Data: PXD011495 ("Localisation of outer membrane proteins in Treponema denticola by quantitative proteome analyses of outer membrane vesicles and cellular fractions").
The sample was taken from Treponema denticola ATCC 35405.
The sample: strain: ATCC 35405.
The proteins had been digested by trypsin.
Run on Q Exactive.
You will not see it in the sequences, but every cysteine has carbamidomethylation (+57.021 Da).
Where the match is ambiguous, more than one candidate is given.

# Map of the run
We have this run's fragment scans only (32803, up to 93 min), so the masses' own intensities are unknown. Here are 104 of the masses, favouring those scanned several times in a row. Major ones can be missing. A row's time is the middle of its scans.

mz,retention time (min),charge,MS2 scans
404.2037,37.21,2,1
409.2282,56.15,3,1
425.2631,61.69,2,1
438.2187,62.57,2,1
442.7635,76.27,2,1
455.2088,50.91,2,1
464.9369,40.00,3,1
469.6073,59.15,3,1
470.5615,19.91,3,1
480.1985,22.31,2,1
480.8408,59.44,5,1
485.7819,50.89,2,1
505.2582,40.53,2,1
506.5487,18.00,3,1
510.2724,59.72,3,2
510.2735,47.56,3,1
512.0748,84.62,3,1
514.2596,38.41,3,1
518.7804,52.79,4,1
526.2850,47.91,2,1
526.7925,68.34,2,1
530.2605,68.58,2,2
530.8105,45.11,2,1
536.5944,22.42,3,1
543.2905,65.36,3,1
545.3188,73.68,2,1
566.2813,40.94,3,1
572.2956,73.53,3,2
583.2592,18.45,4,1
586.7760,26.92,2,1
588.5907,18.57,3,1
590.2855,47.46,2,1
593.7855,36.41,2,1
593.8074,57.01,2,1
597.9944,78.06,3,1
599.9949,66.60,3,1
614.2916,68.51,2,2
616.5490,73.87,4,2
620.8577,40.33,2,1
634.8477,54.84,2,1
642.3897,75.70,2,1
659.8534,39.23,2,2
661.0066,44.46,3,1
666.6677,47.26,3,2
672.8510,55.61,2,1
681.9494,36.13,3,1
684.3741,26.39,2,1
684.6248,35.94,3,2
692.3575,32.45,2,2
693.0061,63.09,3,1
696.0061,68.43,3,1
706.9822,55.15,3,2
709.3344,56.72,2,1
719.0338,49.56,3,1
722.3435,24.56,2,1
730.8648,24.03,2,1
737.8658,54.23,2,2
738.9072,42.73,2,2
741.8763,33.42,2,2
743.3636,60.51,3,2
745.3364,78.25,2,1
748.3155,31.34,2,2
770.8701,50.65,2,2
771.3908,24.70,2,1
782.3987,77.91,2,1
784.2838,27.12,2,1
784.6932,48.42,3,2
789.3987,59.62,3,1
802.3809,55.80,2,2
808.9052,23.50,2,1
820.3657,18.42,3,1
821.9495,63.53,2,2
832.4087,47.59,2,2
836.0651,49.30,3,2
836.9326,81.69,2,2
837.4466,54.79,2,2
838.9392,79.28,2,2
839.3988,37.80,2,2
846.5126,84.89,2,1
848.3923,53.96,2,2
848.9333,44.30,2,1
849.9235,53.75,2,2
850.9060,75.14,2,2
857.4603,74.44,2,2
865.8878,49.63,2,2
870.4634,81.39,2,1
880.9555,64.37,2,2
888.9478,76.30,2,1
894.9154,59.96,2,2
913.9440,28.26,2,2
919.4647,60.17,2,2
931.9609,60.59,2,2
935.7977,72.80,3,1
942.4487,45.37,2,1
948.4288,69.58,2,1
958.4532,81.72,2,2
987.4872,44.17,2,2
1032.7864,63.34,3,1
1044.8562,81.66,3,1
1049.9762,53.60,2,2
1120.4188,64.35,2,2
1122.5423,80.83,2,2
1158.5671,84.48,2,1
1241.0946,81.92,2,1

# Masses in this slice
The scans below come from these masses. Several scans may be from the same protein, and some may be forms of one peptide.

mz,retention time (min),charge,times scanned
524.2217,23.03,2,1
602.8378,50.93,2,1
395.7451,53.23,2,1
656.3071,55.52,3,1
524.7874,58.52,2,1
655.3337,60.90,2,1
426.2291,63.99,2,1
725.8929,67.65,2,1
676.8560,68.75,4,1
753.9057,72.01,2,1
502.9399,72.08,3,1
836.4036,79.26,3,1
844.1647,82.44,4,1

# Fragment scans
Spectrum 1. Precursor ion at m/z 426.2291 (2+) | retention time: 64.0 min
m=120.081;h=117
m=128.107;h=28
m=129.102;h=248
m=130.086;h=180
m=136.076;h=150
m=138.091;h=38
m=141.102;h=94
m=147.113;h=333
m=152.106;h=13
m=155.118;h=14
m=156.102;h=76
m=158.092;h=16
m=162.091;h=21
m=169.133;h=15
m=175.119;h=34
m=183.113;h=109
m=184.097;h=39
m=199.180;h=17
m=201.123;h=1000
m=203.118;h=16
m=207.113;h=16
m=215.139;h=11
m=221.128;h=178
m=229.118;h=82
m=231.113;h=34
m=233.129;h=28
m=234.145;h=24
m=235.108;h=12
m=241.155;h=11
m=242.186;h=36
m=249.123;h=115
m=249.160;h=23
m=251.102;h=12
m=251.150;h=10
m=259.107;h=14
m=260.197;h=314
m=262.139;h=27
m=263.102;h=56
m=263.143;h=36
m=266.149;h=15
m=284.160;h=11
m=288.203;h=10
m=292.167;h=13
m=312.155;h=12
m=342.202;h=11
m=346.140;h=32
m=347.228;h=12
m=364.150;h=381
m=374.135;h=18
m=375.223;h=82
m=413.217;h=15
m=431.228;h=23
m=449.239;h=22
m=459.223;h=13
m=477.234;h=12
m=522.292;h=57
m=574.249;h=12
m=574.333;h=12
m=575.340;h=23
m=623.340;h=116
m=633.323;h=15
Peak annotations: y1 at 147.11, y2 at 260.20, y3 at 375.22, y4 at 522.29, y5 at 623.34, b2 at 229.12, b4 at 477.23, y1-H2O at 129.10, y1-NH3 at 130.09, y2-H2O at 242.19, b3-H2O at 312.16, b4-H2O at 459.22, b5-H2O at 574.25, a2 at 201.12, a4 at 449.24, int(LT) at 215.14, int(TF-CO) at 221.13, int(TF-H2O) at 231.11, int(FD-CO) at 235.11, int(TF) at 249.12, int(FD) at 263.10, int(TFD-H2O) at 346.14, int(TFD) at 364.15, imm. F at 120.08
Candidate sequences:
1) DLTFDIK 99%
Protein: ABC transporter, ATP-binding protein (TDE_1417, Q73MU0)

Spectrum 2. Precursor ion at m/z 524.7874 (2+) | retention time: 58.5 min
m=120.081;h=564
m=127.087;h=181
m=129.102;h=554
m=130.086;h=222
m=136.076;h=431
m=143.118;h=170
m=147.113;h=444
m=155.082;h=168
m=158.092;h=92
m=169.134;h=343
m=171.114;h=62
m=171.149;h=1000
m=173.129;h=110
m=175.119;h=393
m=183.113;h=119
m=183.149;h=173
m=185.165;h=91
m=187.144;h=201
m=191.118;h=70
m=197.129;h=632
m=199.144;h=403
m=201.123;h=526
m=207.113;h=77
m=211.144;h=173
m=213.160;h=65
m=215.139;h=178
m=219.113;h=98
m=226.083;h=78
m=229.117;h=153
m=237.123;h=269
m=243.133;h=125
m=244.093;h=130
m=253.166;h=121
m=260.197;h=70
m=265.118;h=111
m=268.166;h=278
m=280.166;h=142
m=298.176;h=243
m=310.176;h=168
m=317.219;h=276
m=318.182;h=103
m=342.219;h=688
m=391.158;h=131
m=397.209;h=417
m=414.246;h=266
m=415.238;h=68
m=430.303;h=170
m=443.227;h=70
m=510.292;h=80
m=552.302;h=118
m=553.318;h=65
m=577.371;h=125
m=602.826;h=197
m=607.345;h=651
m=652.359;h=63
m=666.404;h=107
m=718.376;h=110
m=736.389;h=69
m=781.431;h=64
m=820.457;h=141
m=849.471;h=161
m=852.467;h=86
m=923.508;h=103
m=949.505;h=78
Peak annotations: y1 at 147.11, y2 at 260.20, y3 at 317.22, y4 at 430.30, y5 at 577.37, y7 at 820.46, y8 at 949.51, b2 at 229.12, y1-H2O at 129.10, y1-NH3 at 130.09, a2 at 201.12, int(FLG) at 318.18, imm. F at 120.08
Candidate sequences:
1) VENEFLGLK 99%
Protein: Galactokinase (galK, Q73KK6)

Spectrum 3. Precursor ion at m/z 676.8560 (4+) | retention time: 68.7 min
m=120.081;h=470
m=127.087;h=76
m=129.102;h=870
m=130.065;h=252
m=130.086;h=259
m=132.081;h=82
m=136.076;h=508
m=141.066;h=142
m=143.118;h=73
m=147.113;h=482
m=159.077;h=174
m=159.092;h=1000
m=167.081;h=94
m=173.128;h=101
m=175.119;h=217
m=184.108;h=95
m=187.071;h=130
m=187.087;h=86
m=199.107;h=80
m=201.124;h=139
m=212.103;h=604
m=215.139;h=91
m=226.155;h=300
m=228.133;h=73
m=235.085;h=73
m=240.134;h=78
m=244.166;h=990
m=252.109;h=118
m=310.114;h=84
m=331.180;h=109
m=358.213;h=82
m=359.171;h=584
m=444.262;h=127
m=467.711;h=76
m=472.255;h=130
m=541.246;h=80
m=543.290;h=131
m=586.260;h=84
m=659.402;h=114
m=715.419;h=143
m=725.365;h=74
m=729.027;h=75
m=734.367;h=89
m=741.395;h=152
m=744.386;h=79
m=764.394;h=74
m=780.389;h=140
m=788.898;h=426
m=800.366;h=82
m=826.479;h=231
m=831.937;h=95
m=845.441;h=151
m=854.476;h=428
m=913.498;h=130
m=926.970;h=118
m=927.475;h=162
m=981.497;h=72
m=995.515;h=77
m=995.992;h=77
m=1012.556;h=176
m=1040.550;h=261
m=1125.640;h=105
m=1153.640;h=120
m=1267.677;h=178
Peak annotations: y1 at 147.11, y2 at 244.17, y6 at 715.42, y6++ at 358.21, b2 at 187.07, b5 at 543.29, b7 at 741.40, b8 at 854.48, b9 at 1040.55, b10 at 1153.64, b11 at 1267.68, b14++ at 788.90, b15++ at 845.44, b16++ at 926.97, b17++ at 995.52, b19+++ at 734.37, y1-H2O at 129.10, y1-NH3 at 130.09, y2-H2O at 226.16, b14-NH3++ at 780.39, a2 at 159.08, a8 at 826.48, a9 at 1012.56, a10 at 1125.64, int(IS-CO) at 173.13, int(PN-CO) at 184.11, int(PT) at 199.11, int(IS) at 201.12, int(PN) at 212.10, int(TI) at 215.14, int(IN) at 228.13, int(NH) at 252.11, int(HGD) at 310.11, int(PNF) at 359.17, int(PNFI) at 472.26, imm. F at 120.08, imm. Y at 136.08, imm. W at 159.09, b16++ isotope at 927.48
Candidate sequences:
1) GEISRPTIWINHGDIYHPNFIPK 99%
Protein: ABC transporter, ATP-binding protein (TDE_1417, Q73MU0)

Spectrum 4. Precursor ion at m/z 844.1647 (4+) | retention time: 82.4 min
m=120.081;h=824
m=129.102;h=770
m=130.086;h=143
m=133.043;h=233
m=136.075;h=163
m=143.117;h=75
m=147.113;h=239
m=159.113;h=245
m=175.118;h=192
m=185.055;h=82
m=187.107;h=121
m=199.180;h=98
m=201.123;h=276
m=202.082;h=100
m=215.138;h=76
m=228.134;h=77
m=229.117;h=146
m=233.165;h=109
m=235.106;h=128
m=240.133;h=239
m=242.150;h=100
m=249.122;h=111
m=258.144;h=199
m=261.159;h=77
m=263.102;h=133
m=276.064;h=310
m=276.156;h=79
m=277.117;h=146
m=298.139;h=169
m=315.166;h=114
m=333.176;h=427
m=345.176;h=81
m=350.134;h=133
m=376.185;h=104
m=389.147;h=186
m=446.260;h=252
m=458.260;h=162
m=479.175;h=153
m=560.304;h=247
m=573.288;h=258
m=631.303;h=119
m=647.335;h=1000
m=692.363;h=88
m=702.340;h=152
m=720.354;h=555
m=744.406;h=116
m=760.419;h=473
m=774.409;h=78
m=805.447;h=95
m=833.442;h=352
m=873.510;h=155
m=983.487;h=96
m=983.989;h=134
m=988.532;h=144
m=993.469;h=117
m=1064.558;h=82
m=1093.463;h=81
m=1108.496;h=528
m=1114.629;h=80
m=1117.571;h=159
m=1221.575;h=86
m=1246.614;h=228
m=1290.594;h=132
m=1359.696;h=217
Peak annotations: y1 at 147.11, y2 at 276.16, y3 at 333.18, y4 at 446.26, y5 at 560.30, y6 at 647.34, y7 at 760.42, y8 at 873.51, y9 at 988.53, y10 at 1117.57, y11 at 1246.61, y12 at 1359.70, y13++ at 744.41, y17++ at 983.49, b3 at 345.18, b4 at 458.26, b5 at 573.29, b6 at 720.35, b7 at 833.44, b8 at 993.47, b9 at 1108.50, b10 at 1221.58, y1-H2O at 129.10, y1-NH3 at 130.09, y2-H2O at 258.14, y3-H2O at 315.17, b6-H2O at 702.34, b11-H2O at 1290.59, a6 at 692.36, a7 at 805.45, int(SV-CO) at 159.11, int(SV) at 187.11, int(LS) at 201.12, int(SN) at 202.08, int(NL) at 228.13, int(DI) at 229.12, int(FL-CO) at 233.17, int(DF-CO) at 235.11, int(FE-CO) at 249.12, int(FL) at 261.16, int(DF) at 263.10, int(CD) at 276.06, int(FE) at 277.12, int(SDF) at 350.13, int(IDF) at 376.19, int(LCD) at 389.15, int(SDFE) at 479.18, imm. F at 120.08, imm. C(cam) at 133.04, y17++ isotope at 983.99
Candidate sequences:
1) KTDIDFLCDLSVSDFEKLEEDLISNLGEK as its M+1 isotope 99%
Protein: Galactokinase (galK, Q73KK6)

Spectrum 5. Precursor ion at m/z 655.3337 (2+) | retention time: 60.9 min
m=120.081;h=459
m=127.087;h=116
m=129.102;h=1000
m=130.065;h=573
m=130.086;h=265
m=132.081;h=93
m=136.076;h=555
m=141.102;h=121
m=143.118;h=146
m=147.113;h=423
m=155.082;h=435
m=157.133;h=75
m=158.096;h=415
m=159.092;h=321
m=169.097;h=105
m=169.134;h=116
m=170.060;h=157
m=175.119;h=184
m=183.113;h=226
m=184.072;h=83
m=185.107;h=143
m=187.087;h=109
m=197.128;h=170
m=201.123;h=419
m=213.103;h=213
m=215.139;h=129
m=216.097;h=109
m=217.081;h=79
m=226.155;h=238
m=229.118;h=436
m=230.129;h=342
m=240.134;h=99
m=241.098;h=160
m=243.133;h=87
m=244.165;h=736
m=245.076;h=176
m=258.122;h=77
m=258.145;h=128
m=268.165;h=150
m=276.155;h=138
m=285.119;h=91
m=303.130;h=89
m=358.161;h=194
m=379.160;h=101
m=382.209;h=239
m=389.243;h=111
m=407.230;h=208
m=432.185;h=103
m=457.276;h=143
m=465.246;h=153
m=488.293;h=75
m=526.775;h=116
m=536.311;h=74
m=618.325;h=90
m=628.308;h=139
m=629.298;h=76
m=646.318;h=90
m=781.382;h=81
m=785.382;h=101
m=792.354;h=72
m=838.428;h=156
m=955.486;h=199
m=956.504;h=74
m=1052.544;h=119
Peak annotations: y1 at 147.11, y2 at 244.17, y3 at 407.23, y6 at 785.38, y8 at 955.49, y9 at 1052.54, y9++ at 526.78, b2 at 258.12, y1-H2O at 129.10, y1-NH3 at 130.09, y2-H2O at 226.16, a2 at 230.13, precursor-H2O++ at 646.32, int(PGL) at 268.17, int(NTY) at 379.16, int(PGLN) at 382.21, imm. Y at 136.08, imm. W at 159.09
Candidate sequences:
1) WAPGLNTYYPK 99%
Protein: DUF1007 domain-containing protein (TDE_0115, Q73RH3)

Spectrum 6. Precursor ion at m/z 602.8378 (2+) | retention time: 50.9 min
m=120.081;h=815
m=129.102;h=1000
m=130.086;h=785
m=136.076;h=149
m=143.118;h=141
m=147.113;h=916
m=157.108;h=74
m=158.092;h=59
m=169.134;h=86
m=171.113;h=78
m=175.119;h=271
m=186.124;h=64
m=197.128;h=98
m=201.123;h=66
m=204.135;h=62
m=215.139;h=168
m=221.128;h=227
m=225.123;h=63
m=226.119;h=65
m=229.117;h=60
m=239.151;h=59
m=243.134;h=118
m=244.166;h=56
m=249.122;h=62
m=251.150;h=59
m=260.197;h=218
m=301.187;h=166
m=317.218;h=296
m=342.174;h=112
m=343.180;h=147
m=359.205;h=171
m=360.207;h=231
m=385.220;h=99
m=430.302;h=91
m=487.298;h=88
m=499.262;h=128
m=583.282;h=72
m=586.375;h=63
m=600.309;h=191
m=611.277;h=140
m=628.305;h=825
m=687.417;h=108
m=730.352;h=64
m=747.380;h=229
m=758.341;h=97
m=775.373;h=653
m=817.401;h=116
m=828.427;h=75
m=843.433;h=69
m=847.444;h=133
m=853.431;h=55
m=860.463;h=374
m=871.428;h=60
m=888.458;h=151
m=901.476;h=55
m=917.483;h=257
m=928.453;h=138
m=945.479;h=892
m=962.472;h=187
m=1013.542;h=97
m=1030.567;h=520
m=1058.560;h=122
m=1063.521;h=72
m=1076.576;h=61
Compared with scan 2, this peptide measures about 156.10 Da heavier. The peaks in common include scan 2's y1, y2, y3 and y4. Shifted by that mass: scan 2's b2 to 385.22 (b3 here).
Peak annotations: y1 at 147.11, y2 at 260.20, y3 at 317.22, y4 at 430.30, b3 at 385.22, b4 at 499.26, b5 at 628.31, b6 at 775.37, b7 at 888.46, b8 at 945.48, b9 at 1058.56, y1-H2O at 129.10, y1-NH3 at 130.09, b2-NH3 at 239.15, b5-NH3 at 611.28, b6-NH3 at 758.34, b7-NH3 at 871.43, b8-NH3 at 928.45, a5 at 600.31, a6 at 747.38, a7 at 860.46, a8 at 917.48, a9 at 1030.57, int(LG-CO) at 143.12, int(LG) at 171.11, int(VE-CO) at 201.12, int(VE) at 229.12, imm. F at 120.08
Candidate sequences:
1) RVENEFLGLK 99%
Protein: Galactokinase (galK, Q73KK6)

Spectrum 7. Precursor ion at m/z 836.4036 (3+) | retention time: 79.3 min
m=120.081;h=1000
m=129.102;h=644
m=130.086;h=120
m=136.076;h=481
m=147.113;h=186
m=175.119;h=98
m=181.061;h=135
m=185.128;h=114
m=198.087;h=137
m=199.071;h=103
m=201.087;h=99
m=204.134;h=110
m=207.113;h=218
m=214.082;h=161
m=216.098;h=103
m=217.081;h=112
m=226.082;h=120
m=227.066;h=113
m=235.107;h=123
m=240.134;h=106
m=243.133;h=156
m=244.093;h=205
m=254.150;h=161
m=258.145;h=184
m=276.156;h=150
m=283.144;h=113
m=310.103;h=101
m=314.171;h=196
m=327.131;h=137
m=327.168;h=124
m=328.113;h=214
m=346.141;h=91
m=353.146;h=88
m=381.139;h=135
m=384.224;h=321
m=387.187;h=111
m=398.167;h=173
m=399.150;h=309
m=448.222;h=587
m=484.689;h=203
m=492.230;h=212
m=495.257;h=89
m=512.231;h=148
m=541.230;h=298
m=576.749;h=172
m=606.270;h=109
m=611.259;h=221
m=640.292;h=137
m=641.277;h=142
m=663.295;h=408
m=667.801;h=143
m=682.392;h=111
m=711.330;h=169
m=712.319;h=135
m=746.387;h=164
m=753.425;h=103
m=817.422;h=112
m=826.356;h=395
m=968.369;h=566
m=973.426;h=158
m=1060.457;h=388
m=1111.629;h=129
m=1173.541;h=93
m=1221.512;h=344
Peak annotations: y1 at 147.11, y2 at 276.16, y4 at 492.23, y5 at 606.27, y6 at 663.30, y7 at 826.36, y8 at 973.43, y9 at 1060.46, y10 at 1173.54, y12++ at 711.33, b2 at 244.09, y1-H2O at 129.10, y1-NH3 at 130.09, y2-H2O at 258.15, y3-H2O at 387.19, b2-H2O at 226.08, b2-NH3 at 227.07, b3-H2O at 327.13, b3-NH3 at 328.11, b4-H2O at 398.17, b4-NH3 at 399.15, b5-NH3 at 512.23, b6-H2O at 640.29, b6-NH3 at 641.28, b7-NH3 at 712.32, a2 at 216.10, int(AL) at 185.13, int(DT-H2O) at 199.07, int(EA) at 201.09, int(SF-CO) at 207.11, int(DT) at 217.08, int(SF) at 235.11, int(LE) at 243.13, int(ALE) at 314.17, int(FISF) at 495.26, imm. F at 120.08, imm. Y at 136.08
Candidate sequences:
1) QDTALEALKDTFISFYGNSEEK as its M+1 isotope 99%
Protein: Galactokinase (galK, Q73KK6)

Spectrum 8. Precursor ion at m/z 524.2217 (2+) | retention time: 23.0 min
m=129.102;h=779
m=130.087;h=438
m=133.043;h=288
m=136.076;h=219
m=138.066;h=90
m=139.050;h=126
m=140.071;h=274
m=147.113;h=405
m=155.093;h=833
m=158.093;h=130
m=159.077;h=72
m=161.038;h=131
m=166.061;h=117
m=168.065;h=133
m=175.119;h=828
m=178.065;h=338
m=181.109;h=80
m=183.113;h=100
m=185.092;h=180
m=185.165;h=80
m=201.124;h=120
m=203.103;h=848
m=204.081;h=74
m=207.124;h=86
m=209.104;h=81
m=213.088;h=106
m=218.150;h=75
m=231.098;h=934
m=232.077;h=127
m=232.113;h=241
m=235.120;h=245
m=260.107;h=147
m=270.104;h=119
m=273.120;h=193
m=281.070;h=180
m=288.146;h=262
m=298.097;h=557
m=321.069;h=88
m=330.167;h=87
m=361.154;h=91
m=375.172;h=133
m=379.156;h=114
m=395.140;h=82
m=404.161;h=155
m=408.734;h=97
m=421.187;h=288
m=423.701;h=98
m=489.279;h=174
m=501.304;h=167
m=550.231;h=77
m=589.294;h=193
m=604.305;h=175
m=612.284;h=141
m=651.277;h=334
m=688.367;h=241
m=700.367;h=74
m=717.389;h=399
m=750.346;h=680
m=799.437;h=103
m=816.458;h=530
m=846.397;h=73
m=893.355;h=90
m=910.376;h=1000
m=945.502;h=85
Peak annotations: y1 at 175.12, y3 at 421.19, y4 at 550.23, y5 at 651.28, y6 at 750.35, y7 at 910.38, b2 at 298.10, y1-NH3 at 158.09, y2-NH3 at 273.12, y3-NH3 at 404.16, y7-NH3 at 893.36, b3-H2O at 379.16, a2 at 270.10, int(VTE) at 330.17, int(CVT) at 361.15, imm. C(cam) at 133.04
Candidate sequences:
1) HCVTEMDR 99%
Protein: Galactokinase (galK, Q73KK6)

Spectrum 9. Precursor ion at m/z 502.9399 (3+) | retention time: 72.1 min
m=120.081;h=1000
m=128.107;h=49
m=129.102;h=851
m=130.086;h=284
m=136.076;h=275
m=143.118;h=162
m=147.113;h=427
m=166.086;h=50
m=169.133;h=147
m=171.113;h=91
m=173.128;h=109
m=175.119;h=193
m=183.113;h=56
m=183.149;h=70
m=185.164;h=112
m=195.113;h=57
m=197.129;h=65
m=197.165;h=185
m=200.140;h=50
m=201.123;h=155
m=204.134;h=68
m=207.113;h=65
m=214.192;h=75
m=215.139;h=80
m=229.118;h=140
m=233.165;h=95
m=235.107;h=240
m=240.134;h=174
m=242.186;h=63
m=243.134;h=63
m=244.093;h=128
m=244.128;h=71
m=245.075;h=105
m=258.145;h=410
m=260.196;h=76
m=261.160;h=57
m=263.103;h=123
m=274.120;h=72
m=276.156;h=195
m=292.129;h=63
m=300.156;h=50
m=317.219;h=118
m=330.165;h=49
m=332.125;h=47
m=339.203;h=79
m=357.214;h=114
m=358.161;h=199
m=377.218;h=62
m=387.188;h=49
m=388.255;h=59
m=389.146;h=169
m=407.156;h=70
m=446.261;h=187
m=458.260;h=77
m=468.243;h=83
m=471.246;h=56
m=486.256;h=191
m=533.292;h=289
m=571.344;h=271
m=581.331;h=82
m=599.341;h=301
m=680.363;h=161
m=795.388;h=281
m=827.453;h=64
Peak annotations: y1 at 147.11, y2 at 276.16, y4 at 446.26, y5 at 533.29, y6 at 680.36, y7 at 795.39, b2 at 242.19, b3 at 357.21, b4 at 486.26, b5 at 599.34, b7 at 827.45, y1-H2O at 129.10, y1-NH3 at 130.09, y2-H2O at 258.15, b3-H2O at 339.20, b4-H2O at 468.24, b5-H2O at 581.33, a2 at 214.19, a4 at 458.26, a5 at 571.34, int(GI-CO) at 143.12, int(GI) at 171.11, int(LD-CO) at 201.12, int(FS-CO) at 207.11, int(EI-CO) at 215.14, int(LD) at 229.12, int(FS) at 235.11, int(EI) at 243.13, int(DE) at 245.08, int(DF) at 263.10, int(FSG-H2O) at 274.12, int(FSG) at 292.13, int(GIE) at 300.16, int(LDE) at 358.16, int(SGIE) at 387.19, int(DFSG) at 407.16, int(LDEI) at 471.25, imm. F at 120.08
Candidate sequences:
1) KLDEIIDFSGIEK 99%
Protein: ABC transporter, ATP-binding protein (TDE_1417, Q73MU0)

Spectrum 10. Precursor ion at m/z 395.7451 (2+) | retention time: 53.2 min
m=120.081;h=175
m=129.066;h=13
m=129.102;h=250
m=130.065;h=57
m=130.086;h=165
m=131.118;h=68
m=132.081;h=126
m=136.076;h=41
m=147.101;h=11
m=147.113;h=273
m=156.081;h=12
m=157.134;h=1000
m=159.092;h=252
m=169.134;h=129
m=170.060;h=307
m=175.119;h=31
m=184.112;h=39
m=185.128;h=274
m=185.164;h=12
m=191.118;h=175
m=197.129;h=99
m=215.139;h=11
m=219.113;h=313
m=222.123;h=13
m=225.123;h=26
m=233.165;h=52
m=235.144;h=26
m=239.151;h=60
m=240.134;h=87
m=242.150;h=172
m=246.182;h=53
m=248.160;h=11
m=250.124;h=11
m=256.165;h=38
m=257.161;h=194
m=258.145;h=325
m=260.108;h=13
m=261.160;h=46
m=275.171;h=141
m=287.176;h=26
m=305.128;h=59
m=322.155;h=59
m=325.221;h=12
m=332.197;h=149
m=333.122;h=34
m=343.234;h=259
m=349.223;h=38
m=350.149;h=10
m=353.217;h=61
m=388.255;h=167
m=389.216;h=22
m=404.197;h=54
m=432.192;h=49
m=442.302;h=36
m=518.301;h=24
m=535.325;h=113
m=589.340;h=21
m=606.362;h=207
Peak annotations: y1 at 147.11, y2 at 275.17, y3 at 388.26, y4 at 535.33, y5 at 606.36, b2 at 185.13, b3 at 256.17, y1-H2O at 129.10, y1-NH3 at 130.09, y2-H2O at 257.16, y2-NH3 at 258.15, y4-NH3 at 518.30, y5-NH3 at 589.34, a2 at 157.13, int(AF-CO) at 191.12, int(AF) at 219.11, int(FL-CO) at 233.17, int(LQ) at 242.15, int(FL) at 261.16, int(LAF) at 332.20, int(FLQ) at 389.22, imm. F at 120.08
Candidate sequences:
1) ALAFLQK 99%
Protein: Galactokinase (galK, Q73KK6)

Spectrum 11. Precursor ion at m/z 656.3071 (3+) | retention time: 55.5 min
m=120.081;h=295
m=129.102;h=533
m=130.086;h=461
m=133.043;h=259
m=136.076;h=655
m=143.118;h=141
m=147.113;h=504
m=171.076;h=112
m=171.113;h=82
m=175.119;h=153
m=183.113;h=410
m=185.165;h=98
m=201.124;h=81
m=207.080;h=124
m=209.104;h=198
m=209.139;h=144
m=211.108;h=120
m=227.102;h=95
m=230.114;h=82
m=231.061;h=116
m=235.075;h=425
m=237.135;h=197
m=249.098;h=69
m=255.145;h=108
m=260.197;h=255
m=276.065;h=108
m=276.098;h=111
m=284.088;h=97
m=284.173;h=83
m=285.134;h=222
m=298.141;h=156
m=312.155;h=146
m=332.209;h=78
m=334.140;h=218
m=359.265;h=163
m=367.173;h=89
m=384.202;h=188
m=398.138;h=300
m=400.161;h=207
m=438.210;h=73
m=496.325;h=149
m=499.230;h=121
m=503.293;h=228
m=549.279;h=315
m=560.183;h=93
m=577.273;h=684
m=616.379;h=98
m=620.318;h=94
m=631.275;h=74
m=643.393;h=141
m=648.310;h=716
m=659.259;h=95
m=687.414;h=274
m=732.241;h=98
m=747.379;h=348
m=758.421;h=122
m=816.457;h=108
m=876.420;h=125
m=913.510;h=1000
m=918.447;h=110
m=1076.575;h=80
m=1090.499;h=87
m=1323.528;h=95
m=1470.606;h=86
Peak annotations: -
Candidate sequences: not identified

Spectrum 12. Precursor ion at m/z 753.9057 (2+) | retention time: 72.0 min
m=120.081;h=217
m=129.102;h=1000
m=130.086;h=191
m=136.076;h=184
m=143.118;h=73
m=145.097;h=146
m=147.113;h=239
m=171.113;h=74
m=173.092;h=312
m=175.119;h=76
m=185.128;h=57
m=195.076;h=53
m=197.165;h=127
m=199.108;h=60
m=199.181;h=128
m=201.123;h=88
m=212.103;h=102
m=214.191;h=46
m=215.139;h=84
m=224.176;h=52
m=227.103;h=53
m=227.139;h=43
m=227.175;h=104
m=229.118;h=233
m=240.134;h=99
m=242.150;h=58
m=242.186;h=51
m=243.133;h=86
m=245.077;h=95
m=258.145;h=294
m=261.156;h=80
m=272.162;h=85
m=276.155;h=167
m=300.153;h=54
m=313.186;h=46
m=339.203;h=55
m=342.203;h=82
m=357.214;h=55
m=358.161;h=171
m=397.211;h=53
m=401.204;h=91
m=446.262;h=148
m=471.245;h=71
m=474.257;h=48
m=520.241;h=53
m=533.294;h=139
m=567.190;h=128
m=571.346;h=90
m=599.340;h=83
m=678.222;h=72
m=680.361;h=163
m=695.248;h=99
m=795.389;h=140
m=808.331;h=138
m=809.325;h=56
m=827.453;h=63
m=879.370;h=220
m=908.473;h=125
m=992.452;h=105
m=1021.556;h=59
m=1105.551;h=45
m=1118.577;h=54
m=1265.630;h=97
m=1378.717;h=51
Same neutral mass as scan 9, in a different charge state and at about the same time. Recurring here: that scan's b5, b7, y1, y2, y4, y5, y6 and y7.
Peak annotations: y1 at 147.11, y2 at 276.16, y4 at 446.26, y5 at 533.29, y6 at 680.36, y7 at 795.39, y8 at 908.47, y9 at 1021.56, y11 at 1265.63, y12 at 1378.72, b2 at 242.19, b3 at 357.21, b5 at 599.34, b7 at 827.45, b10 at 1118.58, y1-H2O at 129.10, y1-NH3 at 130.09, y2-H2O at 258.15, b2-H2O at 224.18, b3-H2O at 339.20, a2 at 214.19, a5 at 571.35, int(IID) at 342.20, int(LDE) at 358.16, int(LDEI) at 471.25, imm. F at 120.08
Candidate sequences:
1) KLDEIIDFSGIEK 99%
Protein: ABC transporter, ATP-binding protein (TDE_1417, Q73MU0)

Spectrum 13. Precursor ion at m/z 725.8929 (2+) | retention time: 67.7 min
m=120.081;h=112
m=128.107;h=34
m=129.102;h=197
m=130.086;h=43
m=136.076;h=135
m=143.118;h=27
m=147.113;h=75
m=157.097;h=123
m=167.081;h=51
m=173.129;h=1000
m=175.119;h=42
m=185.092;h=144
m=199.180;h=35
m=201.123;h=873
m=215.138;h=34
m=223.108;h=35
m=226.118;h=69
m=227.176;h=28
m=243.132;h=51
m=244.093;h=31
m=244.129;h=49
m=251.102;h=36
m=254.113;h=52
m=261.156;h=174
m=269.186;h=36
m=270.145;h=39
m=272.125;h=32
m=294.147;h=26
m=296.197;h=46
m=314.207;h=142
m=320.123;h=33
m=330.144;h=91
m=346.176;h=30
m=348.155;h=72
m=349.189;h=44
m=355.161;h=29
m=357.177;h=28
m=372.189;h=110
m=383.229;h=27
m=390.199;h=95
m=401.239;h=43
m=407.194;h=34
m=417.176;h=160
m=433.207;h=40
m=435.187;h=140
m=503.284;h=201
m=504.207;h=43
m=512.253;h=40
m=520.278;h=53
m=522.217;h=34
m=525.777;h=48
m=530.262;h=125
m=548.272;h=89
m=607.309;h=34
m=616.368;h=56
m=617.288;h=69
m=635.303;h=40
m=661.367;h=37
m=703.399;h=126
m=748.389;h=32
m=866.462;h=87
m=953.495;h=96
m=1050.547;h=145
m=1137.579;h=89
Peak annotations: y1 at 147.11, y2 at 261.16, y3 at 390.20, y4 at 503.28, y5 at 616.37, y6 at 703.40, y7 at 866.46, y8 at 953.50, y9 at 1050.55, y9++ at 525.78, y10 at 1137.58, b2 at 201.12, b3 at 314.21, b4 at 401.24, b7 at 748.39, y1-H2O at 129.10, y1-NH3 at 130.09, y2-NH3 at 244.13, y3-H2O at 372.19, b3-H2O at 296.20, b4-H2O at 383.23, a2 at 173.13, int(SP-CO) at 157.10, int(SP-H2O) at 167.08, int(SP) at 185.09, int(LI-CO) at 199.18, int(IE-CO) at 215.14, int(SY-CO) at 223.11, int(LI) at 227.18, int(IE) at 243.13, int(EN) at 244.09, int(SY) at 251.10, int(SPS-H2O) at 254.11, int(SPS) at 272.13, int(PSY-H2O) at 330.14, int(PSY) at 348.16, int(IEN) at 357.18, int(SPSY) at 435.19, int(PSYSI) at 548.27, imm. Y at 136.08
Candidate sequences:
1) SLISPSYSIIENK 99%
Protein: DUF1007 domain-containing protein (TDE_0115, Q73RH3)

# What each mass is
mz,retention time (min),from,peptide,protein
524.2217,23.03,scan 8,HCVTEMDR,galK
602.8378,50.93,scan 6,RVENEFLGLK,galK
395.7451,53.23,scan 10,ALAFLQK,galK
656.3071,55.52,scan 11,unknown,-
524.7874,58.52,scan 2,VENEFLGLK,galK
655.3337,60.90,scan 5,WAPGLNTYYPK,DUF1007 domain-containing protein (Q73RH3)
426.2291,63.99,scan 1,DLTFDIK,"ABC transporter, ATP-binding protein (Q73MU0)"
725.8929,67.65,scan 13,SLISPSYSIIENK,DUF1007 domain-containing protein (Q73RH3)
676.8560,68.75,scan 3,GEISRPTIWINHGDIYHPNFIPK,"ABC transporter, ATP-binding protein (Q73MU0)"
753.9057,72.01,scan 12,KLDEIIDFSGIEK,"ABC transporter, ATP-binding protein (Q73MU0)"
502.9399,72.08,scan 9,KLDEIIDFSGIEK,"ABC transporter, ATP-binding protein (Q73MU0)"
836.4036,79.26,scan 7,QDTALEALKDTFISFYGNSEEK as its M+1 isotope,galK
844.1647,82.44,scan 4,KTDIDFLCDLSVSDFEKLEEDLISNLGEK as its M+1 isotope,galK

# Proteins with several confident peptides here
- Scans 1, 3, 9 and 12: 3 peptides of ABC transporter, ATP-binding protein (TDE_1417, Q73MU0). These scans cover residues 63-69, 145-157 and 265-287 of its 411 residues.
- Scans 2, 4, 6, 7, 8 and 10: 6 peptides of Galactokinase (galK, Q73KK6). These scans cover residues 5-26, 167-176, 241-276 and 283-290 of its 399 residues.
- Scans 5 and 13: 2 peptides of DUF1007 domain-containing protein (TDE_0115, Q73RH3). These scans cover residues 166-178 and 199-209 of its 215 residues.